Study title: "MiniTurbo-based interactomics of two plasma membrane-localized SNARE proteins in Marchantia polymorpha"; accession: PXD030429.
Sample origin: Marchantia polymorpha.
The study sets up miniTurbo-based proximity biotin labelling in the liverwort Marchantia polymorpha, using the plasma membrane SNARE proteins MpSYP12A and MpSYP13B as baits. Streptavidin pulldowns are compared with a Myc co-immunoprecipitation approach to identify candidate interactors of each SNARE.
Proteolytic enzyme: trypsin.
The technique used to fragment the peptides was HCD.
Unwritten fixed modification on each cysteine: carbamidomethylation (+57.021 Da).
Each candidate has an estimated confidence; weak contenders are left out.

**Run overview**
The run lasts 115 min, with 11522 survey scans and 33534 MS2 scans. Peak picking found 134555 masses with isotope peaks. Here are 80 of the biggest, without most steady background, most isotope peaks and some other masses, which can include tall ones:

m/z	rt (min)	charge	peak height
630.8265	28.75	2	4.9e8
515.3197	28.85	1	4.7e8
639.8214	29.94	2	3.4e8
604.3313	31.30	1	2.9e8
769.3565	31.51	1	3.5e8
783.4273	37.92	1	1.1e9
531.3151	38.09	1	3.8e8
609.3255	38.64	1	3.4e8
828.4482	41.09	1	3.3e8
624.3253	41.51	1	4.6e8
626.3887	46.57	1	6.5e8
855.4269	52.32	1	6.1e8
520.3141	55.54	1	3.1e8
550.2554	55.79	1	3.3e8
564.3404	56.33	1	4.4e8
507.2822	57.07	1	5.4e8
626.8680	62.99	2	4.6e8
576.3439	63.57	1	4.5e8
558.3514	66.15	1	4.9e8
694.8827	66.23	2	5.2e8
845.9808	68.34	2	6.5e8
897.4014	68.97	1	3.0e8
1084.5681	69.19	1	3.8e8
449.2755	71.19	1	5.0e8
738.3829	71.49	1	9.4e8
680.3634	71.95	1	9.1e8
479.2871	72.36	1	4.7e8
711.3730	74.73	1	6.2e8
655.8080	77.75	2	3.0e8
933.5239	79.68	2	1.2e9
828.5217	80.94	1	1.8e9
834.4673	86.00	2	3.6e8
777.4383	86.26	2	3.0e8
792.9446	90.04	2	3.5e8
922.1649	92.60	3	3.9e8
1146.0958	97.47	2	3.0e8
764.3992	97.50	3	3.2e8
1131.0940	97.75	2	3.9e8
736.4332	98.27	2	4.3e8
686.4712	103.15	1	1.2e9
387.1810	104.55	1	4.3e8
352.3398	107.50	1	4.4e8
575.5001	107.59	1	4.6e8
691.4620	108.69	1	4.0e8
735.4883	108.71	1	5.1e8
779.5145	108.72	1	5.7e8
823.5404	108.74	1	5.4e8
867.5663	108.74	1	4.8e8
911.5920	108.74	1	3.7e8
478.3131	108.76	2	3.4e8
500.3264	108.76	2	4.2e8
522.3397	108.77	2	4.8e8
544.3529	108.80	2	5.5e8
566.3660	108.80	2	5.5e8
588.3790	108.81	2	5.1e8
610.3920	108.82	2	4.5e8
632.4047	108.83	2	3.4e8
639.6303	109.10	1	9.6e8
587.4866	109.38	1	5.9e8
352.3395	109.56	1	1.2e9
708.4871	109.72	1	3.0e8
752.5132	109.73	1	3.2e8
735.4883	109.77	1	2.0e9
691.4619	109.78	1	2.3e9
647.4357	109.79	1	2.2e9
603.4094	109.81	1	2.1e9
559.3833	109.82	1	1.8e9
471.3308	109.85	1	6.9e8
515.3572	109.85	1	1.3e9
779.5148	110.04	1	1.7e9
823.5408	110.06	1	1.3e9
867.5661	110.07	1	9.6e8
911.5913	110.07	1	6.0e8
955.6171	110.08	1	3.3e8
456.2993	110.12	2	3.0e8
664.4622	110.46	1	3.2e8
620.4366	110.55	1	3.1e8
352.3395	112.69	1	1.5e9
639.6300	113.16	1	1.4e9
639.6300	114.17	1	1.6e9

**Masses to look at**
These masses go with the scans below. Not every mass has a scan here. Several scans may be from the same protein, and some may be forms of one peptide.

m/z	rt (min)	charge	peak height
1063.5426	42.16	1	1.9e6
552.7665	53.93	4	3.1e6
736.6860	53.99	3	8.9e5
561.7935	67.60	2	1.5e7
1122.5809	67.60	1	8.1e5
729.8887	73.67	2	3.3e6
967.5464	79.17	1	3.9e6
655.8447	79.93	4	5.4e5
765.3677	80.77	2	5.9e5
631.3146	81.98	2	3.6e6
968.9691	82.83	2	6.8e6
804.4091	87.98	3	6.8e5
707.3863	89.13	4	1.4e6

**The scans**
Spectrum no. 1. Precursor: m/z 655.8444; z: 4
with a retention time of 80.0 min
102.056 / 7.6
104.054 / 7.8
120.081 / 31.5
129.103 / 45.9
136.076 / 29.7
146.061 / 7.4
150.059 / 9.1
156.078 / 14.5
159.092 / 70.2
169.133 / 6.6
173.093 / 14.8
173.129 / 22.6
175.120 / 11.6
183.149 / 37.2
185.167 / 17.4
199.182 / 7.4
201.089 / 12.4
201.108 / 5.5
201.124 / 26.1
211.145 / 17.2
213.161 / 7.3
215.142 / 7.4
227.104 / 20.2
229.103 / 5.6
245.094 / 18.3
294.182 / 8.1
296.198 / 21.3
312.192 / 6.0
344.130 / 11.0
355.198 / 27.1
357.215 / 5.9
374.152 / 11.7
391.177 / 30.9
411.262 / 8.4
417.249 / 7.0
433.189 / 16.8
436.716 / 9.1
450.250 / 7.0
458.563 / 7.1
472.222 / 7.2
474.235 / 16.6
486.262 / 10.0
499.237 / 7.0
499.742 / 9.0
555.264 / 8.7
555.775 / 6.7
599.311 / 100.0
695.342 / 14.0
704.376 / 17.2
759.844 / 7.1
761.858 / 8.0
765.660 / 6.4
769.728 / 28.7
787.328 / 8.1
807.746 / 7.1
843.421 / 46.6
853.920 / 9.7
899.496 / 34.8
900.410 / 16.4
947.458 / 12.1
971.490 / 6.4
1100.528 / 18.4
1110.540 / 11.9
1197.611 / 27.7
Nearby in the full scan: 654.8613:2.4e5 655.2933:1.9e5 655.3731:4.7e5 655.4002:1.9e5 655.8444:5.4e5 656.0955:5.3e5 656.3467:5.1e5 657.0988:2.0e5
Top hit: ISIPMDKEGEIPIPEKPDVDLER
Confidence: 99%
From: Water stress and hypersensitive response domain-containing protein (AXG93_4689s1100, A0A176WL85)
Ions assigned: y(1) 175.120; y(3) 417.249; y(7) 843.421; y(8)^2 486.262; y(10) 1197.611; y(10)^2 599.311; y(12)^2 704.376; y(20)^3 769.728; b(2) 201.124; b(4) 411.262; b(9) 971.490; b(10) 1100.528; b(3)-18 296.198; a(2) 173.129; internal PMD 344.130; internal PEK 355.198; internal PMDK 472.222; immonium E 102.056; immonium M 104.054

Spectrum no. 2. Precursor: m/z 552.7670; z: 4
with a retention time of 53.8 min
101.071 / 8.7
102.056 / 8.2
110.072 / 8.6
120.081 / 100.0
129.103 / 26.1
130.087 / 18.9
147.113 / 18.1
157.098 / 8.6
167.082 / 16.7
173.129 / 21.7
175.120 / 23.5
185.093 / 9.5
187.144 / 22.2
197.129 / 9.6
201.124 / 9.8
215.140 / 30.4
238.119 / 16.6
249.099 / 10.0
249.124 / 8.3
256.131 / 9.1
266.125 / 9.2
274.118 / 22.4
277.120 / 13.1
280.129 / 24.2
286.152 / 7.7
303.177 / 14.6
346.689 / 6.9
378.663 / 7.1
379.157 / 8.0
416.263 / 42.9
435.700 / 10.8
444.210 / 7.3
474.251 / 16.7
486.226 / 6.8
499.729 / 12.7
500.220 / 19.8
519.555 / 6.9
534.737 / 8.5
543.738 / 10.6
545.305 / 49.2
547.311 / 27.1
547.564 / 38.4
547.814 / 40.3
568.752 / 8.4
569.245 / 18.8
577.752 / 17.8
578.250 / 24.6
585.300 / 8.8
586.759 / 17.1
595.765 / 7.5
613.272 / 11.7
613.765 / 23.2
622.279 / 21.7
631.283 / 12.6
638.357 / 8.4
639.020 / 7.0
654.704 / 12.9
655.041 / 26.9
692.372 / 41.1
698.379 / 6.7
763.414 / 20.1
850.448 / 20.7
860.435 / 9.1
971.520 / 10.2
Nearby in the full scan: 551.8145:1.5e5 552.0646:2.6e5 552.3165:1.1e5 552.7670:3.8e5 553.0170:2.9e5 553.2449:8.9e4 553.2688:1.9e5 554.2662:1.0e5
Top hit: QHAGEHNLESSAPSAFELQR
Confidence: 99%
From: 60S acidic ribosomal protein P3 (AXG93_2834s1060, A0A176WHU5)
Ions assigned: y(1) 175.120; y(2) 303.177; y(3) 416.263; y(4) 545.305; y(5) 692.372; y(5)^2 346.689; y(6) 763.414; y(7) 850.448; y(8)^2 474.251; b(2) 266.125; b(8)^2 444.210; b(11)^2 595.765; b(12)^2 631.283; y(2)-17 286.152; b(2)-17 249.099; b(7)-18^2 378.663; b(7)-17^2 379.157; b(8)-17^2 435.700; b(9)-18^2 499.729; b(9)-17^2 500.220; b(10)-17^2 543.738; b(11)-18^2 586.759; b(12)-18^2 622.279; a(1) 101.071; internal PS-28 157.098; internal PS-18 167.082; internal PS 185.093; internal SAP-18 238.119; internal FE-28 249.124; internal SAP 256.131; internal FE 277.120; immonium E 102.056; immonium H 110.072; immonium F 120.081

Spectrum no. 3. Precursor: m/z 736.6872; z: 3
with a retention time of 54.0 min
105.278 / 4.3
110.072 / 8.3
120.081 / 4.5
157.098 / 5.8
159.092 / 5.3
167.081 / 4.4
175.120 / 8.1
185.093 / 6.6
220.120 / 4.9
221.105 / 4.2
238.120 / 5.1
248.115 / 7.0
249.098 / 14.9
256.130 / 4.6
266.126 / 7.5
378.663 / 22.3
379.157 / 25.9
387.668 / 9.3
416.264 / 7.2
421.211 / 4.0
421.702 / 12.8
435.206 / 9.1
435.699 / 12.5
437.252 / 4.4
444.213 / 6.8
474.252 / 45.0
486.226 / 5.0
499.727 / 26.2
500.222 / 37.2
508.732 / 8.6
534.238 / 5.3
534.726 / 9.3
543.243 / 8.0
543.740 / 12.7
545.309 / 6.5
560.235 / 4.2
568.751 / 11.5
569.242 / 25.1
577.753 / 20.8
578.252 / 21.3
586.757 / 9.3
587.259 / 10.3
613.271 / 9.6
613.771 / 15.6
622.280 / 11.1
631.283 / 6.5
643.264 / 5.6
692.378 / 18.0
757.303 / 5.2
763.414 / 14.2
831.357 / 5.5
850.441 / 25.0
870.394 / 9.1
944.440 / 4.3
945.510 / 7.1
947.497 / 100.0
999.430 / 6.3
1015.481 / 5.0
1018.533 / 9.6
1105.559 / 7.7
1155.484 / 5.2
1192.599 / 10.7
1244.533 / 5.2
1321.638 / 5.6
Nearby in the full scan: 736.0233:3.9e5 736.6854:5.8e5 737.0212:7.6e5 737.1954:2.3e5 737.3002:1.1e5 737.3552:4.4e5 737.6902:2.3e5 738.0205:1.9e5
The same neutral mass as scan 2, at another charge and at about the same time. The peaks in common include scan 2's b(12)^2, y(1), y(3), y(4), y(5), y(6), y(7) and y(8)^2.
Top hit: QHAGEHNLESSAPSAFELQR
Confidence: 99%
From: 60S acidic ribosomal protein P3 (AXG93_2834s1060, A0A176WHU5)
Ions assigned: y(1) 175.120; y(3) 416.264; y(4) 545.309; y(5) 692.378; y(6) 763.414; y(7) 850.441; y(8) 947.497; y(8)^2 474.252; y(9) 1018.533; y(10) 1105.559; y(11) 1192.599; y(12) 1321.638; b(2) 266.126; b(7)^2 387.668; b(8)^2 444.213; b(9)^2 508.732; b(12)^2 631.283; b(2)-18 248.115; b(2)-17 249.098; b(6)-17 643.264; b(7)-17 757.303; b(7)-18^2 378.663; b(7)-17^2 379.157; b(8)-17 870.394; b(8)-18^2 435.206; b(8)-17^2 435.699; b(9)-17 999.430; b(9)-18^2 499.727; b(9)-17^2 500.222; b(10)-18^2 543.243; b(10)-17^2 543.740; b(11)-18^2 586.757; b(11)-17^2 587.259; b(12)-17 1244.533; b(12)-18^2 622.280; b(18)-18^2 944.440; internal PS-28 157.098; internal PS-18 167.081; internal PS 185.093; internal SAP-18 238.120; internal SAP 256.130; immonium H 110.072; immonium F 120.081

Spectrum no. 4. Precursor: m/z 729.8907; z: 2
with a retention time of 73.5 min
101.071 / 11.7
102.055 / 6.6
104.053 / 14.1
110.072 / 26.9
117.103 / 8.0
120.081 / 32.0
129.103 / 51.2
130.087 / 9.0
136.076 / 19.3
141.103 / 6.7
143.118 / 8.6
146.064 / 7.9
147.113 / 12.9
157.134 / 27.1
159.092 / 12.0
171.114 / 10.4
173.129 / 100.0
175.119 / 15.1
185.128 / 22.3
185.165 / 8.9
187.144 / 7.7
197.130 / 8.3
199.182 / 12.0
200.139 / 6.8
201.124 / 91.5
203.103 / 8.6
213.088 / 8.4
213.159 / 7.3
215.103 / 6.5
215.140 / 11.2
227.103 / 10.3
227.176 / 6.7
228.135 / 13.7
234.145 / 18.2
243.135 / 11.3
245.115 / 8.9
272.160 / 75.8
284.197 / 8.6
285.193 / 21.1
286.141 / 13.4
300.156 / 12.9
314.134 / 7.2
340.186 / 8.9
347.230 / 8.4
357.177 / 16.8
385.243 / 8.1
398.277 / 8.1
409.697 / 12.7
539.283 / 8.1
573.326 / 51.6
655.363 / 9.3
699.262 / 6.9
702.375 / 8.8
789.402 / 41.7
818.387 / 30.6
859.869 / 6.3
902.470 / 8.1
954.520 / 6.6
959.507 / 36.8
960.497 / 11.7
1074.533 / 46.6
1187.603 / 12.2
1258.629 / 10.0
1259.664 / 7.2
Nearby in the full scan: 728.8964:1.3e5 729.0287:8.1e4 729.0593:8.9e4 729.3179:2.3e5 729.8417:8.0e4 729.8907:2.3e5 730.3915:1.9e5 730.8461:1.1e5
Top hit: SIALDGLSEPEISK
Confidence: 99%
From: Ribosomal protein/NADH dehydrogenase domain-containing protein (MARPO_0012s0093, A0A2R6XJ62)
Ions assigned: y(1) 147.113; y(2) 234.145; y(3) 347.230; y(5) 573.326; y(6) 702.375; y(7) 789.402; y(8) 902.470; y(9) 959.507; y(10) 1074.533; y(11) 1187.603; b(2) 201.124; b(3) 272.160; b(4) 385.243; y(1)-18 129.103; y(1)-17 130.087; b(6)-18 539.283; a(2) 173.129; internal GL-28 143.118; internal IA-28 157.134; internal GL 171.114; internal IA 185.128; internal EI-28 215.140; internal EP 227.103; internal EI 243.135; internal LDG 286.141; internal ALD 300.156; internal SEP 314.134; internal PEI 340.186; internal ALDG 357.177; immonium E 102.055

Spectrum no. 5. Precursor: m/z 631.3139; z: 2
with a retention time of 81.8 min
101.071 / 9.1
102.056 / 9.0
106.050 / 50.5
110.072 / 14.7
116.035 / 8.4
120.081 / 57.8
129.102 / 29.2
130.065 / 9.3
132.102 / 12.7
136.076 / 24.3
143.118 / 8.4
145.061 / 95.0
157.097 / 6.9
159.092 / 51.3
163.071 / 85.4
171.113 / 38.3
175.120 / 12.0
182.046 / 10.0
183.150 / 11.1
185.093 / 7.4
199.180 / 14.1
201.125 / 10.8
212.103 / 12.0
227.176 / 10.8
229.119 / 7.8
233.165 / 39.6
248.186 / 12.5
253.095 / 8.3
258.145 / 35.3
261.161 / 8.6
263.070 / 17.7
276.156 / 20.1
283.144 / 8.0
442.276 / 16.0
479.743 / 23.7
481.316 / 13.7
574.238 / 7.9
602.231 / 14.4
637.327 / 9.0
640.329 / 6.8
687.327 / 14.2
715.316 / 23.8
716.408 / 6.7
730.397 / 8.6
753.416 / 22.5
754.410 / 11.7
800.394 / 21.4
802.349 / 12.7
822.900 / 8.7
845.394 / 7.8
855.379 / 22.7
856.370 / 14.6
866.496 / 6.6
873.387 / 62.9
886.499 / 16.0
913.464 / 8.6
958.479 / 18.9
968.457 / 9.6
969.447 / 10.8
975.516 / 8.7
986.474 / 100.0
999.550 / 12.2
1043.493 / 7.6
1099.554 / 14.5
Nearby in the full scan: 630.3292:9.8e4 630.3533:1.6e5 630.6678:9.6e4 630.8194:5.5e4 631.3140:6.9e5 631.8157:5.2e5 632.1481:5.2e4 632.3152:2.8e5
Top hit: WYDHISALLGS
Confidence: 99%
From: Translation elongation factor EF1B beta/delta subunit guanine nucleotide exchange domain-containing protein (MARPO_0064s0033, A0A2R6WR75)
Ions assigned: y(1) 106.050; y(2) 163.071; y(3) 276.156; b(4) 602.231; b(5) 715.316; b(6) 802.349; b(7) 873.387; b(8) 986.474; b(9) 1099.554; y(2)-18 145.061; y(3)-18 258.145; b(7)-18 855.379; b(8)-18 968.457; a(4) 574.238; a(5) 687.327; a(7) 845.394; a(8) 958.479; internal LG-28 143.118; internal LG 171.113; internal LL-28 199.180; internal IS 201.125; internal LL 227.176; internal DH 253.095; immonium H 110.072; immonium Y 136.076; immonium W 159.092

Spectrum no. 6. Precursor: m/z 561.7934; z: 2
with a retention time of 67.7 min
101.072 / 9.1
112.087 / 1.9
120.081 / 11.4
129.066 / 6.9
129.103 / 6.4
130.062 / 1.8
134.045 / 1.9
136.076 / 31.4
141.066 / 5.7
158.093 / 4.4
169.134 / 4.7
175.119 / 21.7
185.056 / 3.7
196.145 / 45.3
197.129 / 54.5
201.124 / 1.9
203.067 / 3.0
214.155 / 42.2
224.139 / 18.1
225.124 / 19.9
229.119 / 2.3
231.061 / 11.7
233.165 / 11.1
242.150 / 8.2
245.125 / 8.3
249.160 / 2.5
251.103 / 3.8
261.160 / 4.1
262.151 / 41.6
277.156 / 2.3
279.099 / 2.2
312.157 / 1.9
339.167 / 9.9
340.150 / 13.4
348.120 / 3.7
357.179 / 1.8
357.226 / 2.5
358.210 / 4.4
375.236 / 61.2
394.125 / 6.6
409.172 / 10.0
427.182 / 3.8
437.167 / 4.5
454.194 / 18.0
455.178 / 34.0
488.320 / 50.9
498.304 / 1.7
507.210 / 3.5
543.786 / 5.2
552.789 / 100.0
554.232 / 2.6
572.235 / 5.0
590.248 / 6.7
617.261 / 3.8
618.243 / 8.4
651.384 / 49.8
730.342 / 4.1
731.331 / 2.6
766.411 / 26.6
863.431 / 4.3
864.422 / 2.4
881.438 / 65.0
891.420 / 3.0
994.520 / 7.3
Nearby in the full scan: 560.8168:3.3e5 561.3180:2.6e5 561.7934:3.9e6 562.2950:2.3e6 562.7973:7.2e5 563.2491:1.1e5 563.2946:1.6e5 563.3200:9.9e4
Top hit: QLDDYLLSR
Confidence: 99%
From: Translation elongation factor EF1B beta/delta subunit guanine nucleotide exchange domain-containing protein (MARPO_0064s0033, A0A2R6WR75)
Ions assigned: y(1) 175.119; y(2) 262.151; y(3) 375.236; y(4) 488.320; y(5) 651.384; y(6) 766.411; y(7) 881.438; y(8) 994.520; b(2) 242.150; b(3) 357.179; y(1)-17 158.093; y(2)-17 245.125; y(3)-18 357.226; y(3)-17 358.210; y(7)-18 863.431; b(2)-18 224.139; b(2)-17 225.124; b(3)-18 339.167; b(3)-17 340.150; b(4)-18 454.194; b(4)-17 455.178; b(5)-18 617.261; b(5)-17 618.243; b(6)-18 730.342; b(6)-17 731.331; a(1) 101.072; a(2) 214.155; precursor-18^2 552.789; internal LS 201.124; internal DD-28 203.067; internal LD 229.119; internal DD 231.061; internal YL-28 249.160; internal DY-28 251.103; internal YL 277.156; internal DY 279.099; internal DDY 394.125; internal LDDY 507.210; immonium R-17 112.087; immonium Y 136.076

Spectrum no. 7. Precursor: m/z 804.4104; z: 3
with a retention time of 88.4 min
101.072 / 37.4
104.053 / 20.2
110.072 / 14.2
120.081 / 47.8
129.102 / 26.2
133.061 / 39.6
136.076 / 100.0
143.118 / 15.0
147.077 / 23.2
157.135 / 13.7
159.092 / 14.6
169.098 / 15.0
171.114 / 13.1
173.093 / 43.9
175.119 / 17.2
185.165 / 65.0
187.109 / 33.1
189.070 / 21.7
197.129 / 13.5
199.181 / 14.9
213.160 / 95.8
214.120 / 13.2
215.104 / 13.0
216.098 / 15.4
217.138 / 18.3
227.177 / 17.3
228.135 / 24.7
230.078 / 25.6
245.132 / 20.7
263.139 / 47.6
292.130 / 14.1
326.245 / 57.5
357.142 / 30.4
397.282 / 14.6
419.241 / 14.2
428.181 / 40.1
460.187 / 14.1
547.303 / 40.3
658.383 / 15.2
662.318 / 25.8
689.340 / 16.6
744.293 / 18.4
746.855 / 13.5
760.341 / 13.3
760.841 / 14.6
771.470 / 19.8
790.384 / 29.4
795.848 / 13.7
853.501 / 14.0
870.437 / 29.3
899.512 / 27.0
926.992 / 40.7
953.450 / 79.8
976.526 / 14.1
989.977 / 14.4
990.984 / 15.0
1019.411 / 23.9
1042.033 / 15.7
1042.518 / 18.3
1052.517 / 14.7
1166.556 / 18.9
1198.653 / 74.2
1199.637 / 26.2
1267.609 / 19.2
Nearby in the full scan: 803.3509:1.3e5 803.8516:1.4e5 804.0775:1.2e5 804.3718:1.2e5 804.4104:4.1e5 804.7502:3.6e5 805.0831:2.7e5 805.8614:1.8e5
Top hit: LVLLADEVYQTNVYQDQRPF
Confidence: 99%
From: Aminotransferase class I/classII large domain-containing protein (AXG93_4689s1670, A0A176WKI5)
Ions assigned: y(2) 263.139; y(3) 419.241; y(4) 547.303; y(5) 662.318; y(6) 790.384; y(7) 953.450; y(8) 1052.517; y(9) 1166.556; y(10) 1267.609; b(2) 213.160; b(3) 326.245; b(8) 853.501; y(11)-18^2 689.340; a(2) 185.165; internal VLLA 397.282; immonium Q 101.072; immonium F 120.081; immonium Y 136.076

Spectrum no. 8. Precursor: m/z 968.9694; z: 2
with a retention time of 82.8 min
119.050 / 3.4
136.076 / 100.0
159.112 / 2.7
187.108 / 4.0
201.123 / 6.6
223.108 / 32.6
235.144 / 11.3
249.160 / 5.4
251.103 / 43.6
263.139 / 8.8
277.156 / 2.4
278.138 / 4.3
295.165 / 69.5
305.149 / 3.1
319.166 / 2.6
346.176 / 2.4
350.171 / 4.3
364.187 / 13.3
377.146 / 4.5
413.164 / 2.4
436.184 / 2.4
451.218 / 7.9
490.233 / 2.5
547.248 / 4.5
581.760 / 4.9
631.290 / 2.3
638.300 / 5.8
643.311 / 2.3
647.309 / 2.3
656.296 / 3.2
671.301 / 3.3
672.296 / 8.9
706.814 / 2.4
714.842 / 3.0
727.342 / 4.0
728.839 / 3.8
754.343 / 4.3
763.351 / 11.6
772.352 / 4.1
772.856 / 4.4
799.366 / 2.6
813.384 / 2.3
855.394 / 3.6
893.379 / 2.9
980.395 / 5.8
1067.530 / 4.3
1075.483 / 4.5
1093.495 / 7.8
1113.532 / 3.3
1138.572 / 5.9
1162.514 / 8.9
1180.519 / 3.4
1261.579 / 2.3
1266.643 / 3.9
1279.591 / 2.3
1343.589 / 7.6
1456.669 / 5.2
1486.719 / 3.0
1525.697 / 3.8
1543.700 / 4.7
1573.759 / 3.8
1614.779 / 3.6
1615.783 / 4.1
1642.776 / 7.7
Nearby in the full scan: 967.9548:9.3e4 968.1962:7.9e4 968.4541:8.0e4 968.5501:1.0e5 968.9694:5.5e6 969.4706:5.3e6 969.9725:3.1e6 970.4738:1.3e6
Top hit: SYISGYQASRDDLSVYL
Confidence: 99%
From: Translation elongation factor EF1B beta/delta subunit guanine nucleotide exchange domain-containing protein (MARPO_0064s0033, A0A2R6WR75)
Ions assigned: y(2) 295.165; y(9) 1067.530; y(10) 1138.572; y(11) 1266.643; y(13) 1486.719; y(14) 1573.759; b(2) 251.103; b(3) 364.187; b(4) 451.218; b(6) 671.301; b(7) 799.366; b(10) 1113.532; b(12) 1343.589; b(12)^2 672.296; b(13) 1456.669; b(13)^2 728.839; b(14) 1543.700; b(14)^2 772.352; b(15) 1642.776; y(2)-18 277.156; b(3)-18 346.176; b(5)-18 490.233; b(14)-18 1525.697; b(14)-18^2 763.351; b(15)-17^2 813.384; a(2) 223.108; a(6) 643.311; a(15) 1614.779; internal SV-28 159.112; internal SV 187.108; internal IS 201.123; internal VY-28 235.144; internal VY 263.139; internal SVY 350.171; internal SGYQ 436.184; immonium Y 136.076; b(14)^2 13C 772.856; a(15) 13C 1615.783

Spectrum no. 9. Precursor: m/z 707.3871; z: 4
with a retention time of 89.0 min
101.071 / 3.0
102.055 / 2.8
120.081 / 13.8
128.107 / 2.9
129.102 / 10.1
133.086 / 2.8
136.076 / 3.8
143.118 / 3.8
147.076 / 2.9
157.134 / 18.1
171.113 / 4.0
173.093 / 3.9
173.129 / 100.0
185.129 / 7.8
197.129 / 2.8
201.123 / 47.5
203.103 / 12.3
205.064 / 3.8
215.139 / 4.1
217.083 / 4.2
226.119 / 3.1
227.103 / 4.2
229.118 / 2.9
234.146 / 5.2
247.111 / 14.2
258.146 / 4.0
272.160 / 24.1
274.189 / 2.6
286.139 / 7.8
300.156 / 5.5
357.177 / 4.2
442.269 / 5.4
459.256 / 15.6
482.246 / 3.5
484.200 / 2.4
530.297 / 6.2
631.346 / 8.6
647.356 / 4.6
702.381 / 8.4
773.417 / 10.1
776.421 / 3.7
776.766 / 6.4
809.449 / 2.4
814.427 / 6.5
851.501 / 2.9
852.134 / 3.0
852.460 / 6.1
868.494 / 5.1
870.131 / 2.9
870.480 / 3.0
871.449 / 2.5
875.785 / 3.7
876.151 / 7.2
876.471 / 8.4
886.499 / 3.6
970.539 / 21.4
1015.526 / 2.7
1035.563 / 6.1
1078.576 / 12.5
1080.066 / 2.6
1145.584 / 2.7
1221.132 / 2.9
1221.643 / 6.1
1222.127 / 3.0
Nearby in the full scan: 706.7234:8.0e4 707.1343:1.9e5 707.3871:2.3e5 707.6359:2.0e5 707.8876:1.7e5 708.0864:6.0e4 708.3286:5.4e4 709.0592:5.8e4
Top hit: SIALDGLSEPEISKKLEELAATAPQSK isolated at M+1
Confidence: 99%
From: Ribosomal protein/NADH dehydrogenase domain-containing protein (MARPO_0012s0093, A0A2R6XJ62)
Ions assigned: y(2) 234.146; y(4) 459.256; y(5) 530.297; y(6) 631.346; y(7) 702.381; y(8) 773.417; y(9) 886.499; y(10) 1015.526; y(18)^2 970.539; y(20)^2 1078.576; y(23)^2 1221.132; y(23)^3 814.427; y(24)^3 852.134; b(2) 201.123; b(3) 272.160; b(18)^3 647.356; y(1)-18 129.102; y(3)-17^2 173.093; y(9)-18 868.494; b(15)-17^2 776.421; a(2) 173.129; internal GL-28 143.118; internal IA-28 157.134; internal GL 171.113; internal IA 185.129; internal SE 217.083; internal PQ 226.119; internal EP 227.103; internal LD 229.118; internal GLS 258.146; internal LDG 286.139; internal ALD 300.156; internal ALDG 357.177; immonium Q 101.071; immonium E 102.055; y(23)^2 13C 1221.643

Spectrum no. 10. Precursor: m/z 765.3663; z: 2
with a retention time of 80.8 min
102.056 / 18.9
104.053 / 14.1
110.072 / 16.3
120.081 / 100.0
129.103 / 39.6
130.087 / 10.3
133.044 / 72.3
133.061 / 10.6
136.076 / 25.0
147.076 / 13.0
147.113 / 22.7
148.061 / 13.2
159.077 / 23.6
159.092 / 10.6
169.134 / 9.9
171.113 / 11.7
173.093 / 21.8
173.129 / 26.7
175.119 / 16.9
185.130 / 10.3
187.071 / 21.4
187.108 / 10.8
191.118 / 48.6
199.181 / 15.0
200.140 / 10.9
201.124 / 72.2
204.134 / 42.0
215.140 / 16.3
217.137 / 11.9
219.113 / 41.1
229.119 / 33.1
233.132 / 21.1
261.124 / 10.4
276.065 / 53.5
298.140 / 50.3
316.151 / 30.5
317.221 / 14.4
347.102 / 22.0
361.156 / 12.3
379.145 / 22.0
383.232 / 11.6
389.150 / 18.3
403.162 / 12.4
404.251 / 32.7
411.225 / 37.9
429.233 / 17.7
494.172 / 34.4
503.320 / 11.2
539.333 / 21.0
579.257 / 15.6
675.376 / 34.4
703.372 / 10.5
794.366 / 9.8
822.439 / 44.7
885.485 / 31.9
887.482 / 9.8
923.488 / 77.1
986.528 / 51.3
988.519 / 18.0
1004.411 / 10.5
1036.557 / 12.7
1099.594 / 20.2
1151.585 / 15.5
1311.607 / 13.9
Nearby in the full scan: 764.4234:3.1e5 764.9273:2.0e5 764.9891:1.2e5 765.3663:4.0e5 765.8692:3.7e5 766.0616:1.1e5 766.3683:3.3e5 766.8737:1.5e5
Top hit: FACDITFGDVSIGK
Confidence: 99%
From: Water stress and hypersensitive response domain-containing protein (AXG93_4689s1100, A0A176WL85)
Ions assigned: y(1) 147.113; y(2) 204.134; y(3) 317.221; y(4) 404.251; y(5) 503.320; y(7) 675.376; y(8) 822.439; y(9) 923.488; y(10) 1036.557; y(11) 1151.585; y(12) 1311.607; b(2) 219.113; b(3) 379.145; b(4) 494.172; y(1)-18 129.103; y(1)-17 130.087; y(2)-17 187.108; a(2) 191.118; internal ACD 347.102; internal CDI 389.150; immonium F 120.081; immonium C(cam) 133.044

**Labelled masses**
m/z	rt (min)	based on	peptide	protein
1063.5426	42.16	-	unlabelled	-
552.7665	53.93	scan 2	QHAGEHNLESSAPSAFELQR	60S acidic ribosomal protein P3 (A0A176WHU5)
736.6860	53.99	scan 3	QHAGEHNLESSAPSAFELQR	60S acidic ribosomal protein P3 (A0A176WHU5)
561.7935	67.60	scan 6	QLDDYLLSR	Translation elongation factor EF1B beta/delta subunit guanine nucleotide exchange domain-containing protein (A0A2R6WR75)
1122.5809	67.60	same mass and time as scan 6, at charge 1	QLDDYLLSR	Translation elongation factor EF1B beta/delta subunit guanine nucleotide exchange domain-containing protein (A0A2R6WR75)
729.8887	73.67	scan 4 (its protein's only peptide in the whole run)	SIALDGLSEPEISK	Ribosomal protein/NADH dehydrogenase domain-containing protein (A0A2R6XJ62) (rests on one peptide)
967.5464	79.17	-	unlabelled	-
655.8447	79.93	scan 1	ISIPMDKEGEIPIPEKPDVDLER	Water stress and hypersensitive response domain-containing protein (A0A176WL85)
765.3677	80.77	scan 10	FACDITFGDVSIGK	Water stress and hypersensitive response domain-containing protein (A0A176WL85)
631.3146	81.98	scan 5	WYDHISALLGS	Translation elongation factor EF1B beta/delta subunit guanine nucleotide exchange domain-containing protein (A0A2R6WR75)
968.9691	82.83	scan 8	SYISGYQASRDDLSVYL	Translation elongation factor EF1B beta/delta subunit guanine nucleotide exchange domain-containing protein (A0A2R6WR75)
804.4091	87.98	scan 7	LVLLADEVYQTNVYQDQRPF	Aminotransferase class I/classII large domain-containing protein (A0A176WKI5)
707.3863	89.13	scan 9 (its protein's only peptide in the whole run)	SIALDGLSEPEISKKLEELAATAPQSK isolated at M+1	Ribosomal protein/NADH dehydrogenase domain-containing protein (A0A2R6XJ62) (rests on one peptide)

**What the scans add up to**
- Scans 1 and 10: 2 peptides of Water stress and hypersensitive response domain-containing protein (AXG93_4689s1100, A0A176WL85). These scans cover residues 158-180 and 212-225 of its 340 residues.
- Scans 4 and 9: 2 peptides of Ribosomal protein/NADH dehydrogenase domain-containing protein (MARPO_0012s0093, A0A2R6XJ62). These scans cover residues 71-97 of its 102 residues.
- Scans 5, 6 and 8: 3 peptides of Translation elongation factor EF1B beta/delta subunit guanine nucleotide exchange domain-containing protein (MARPO_0064s0033, A0A2R6WR75). These scans cover residues 16-41 and 57-67 of its 244 residues.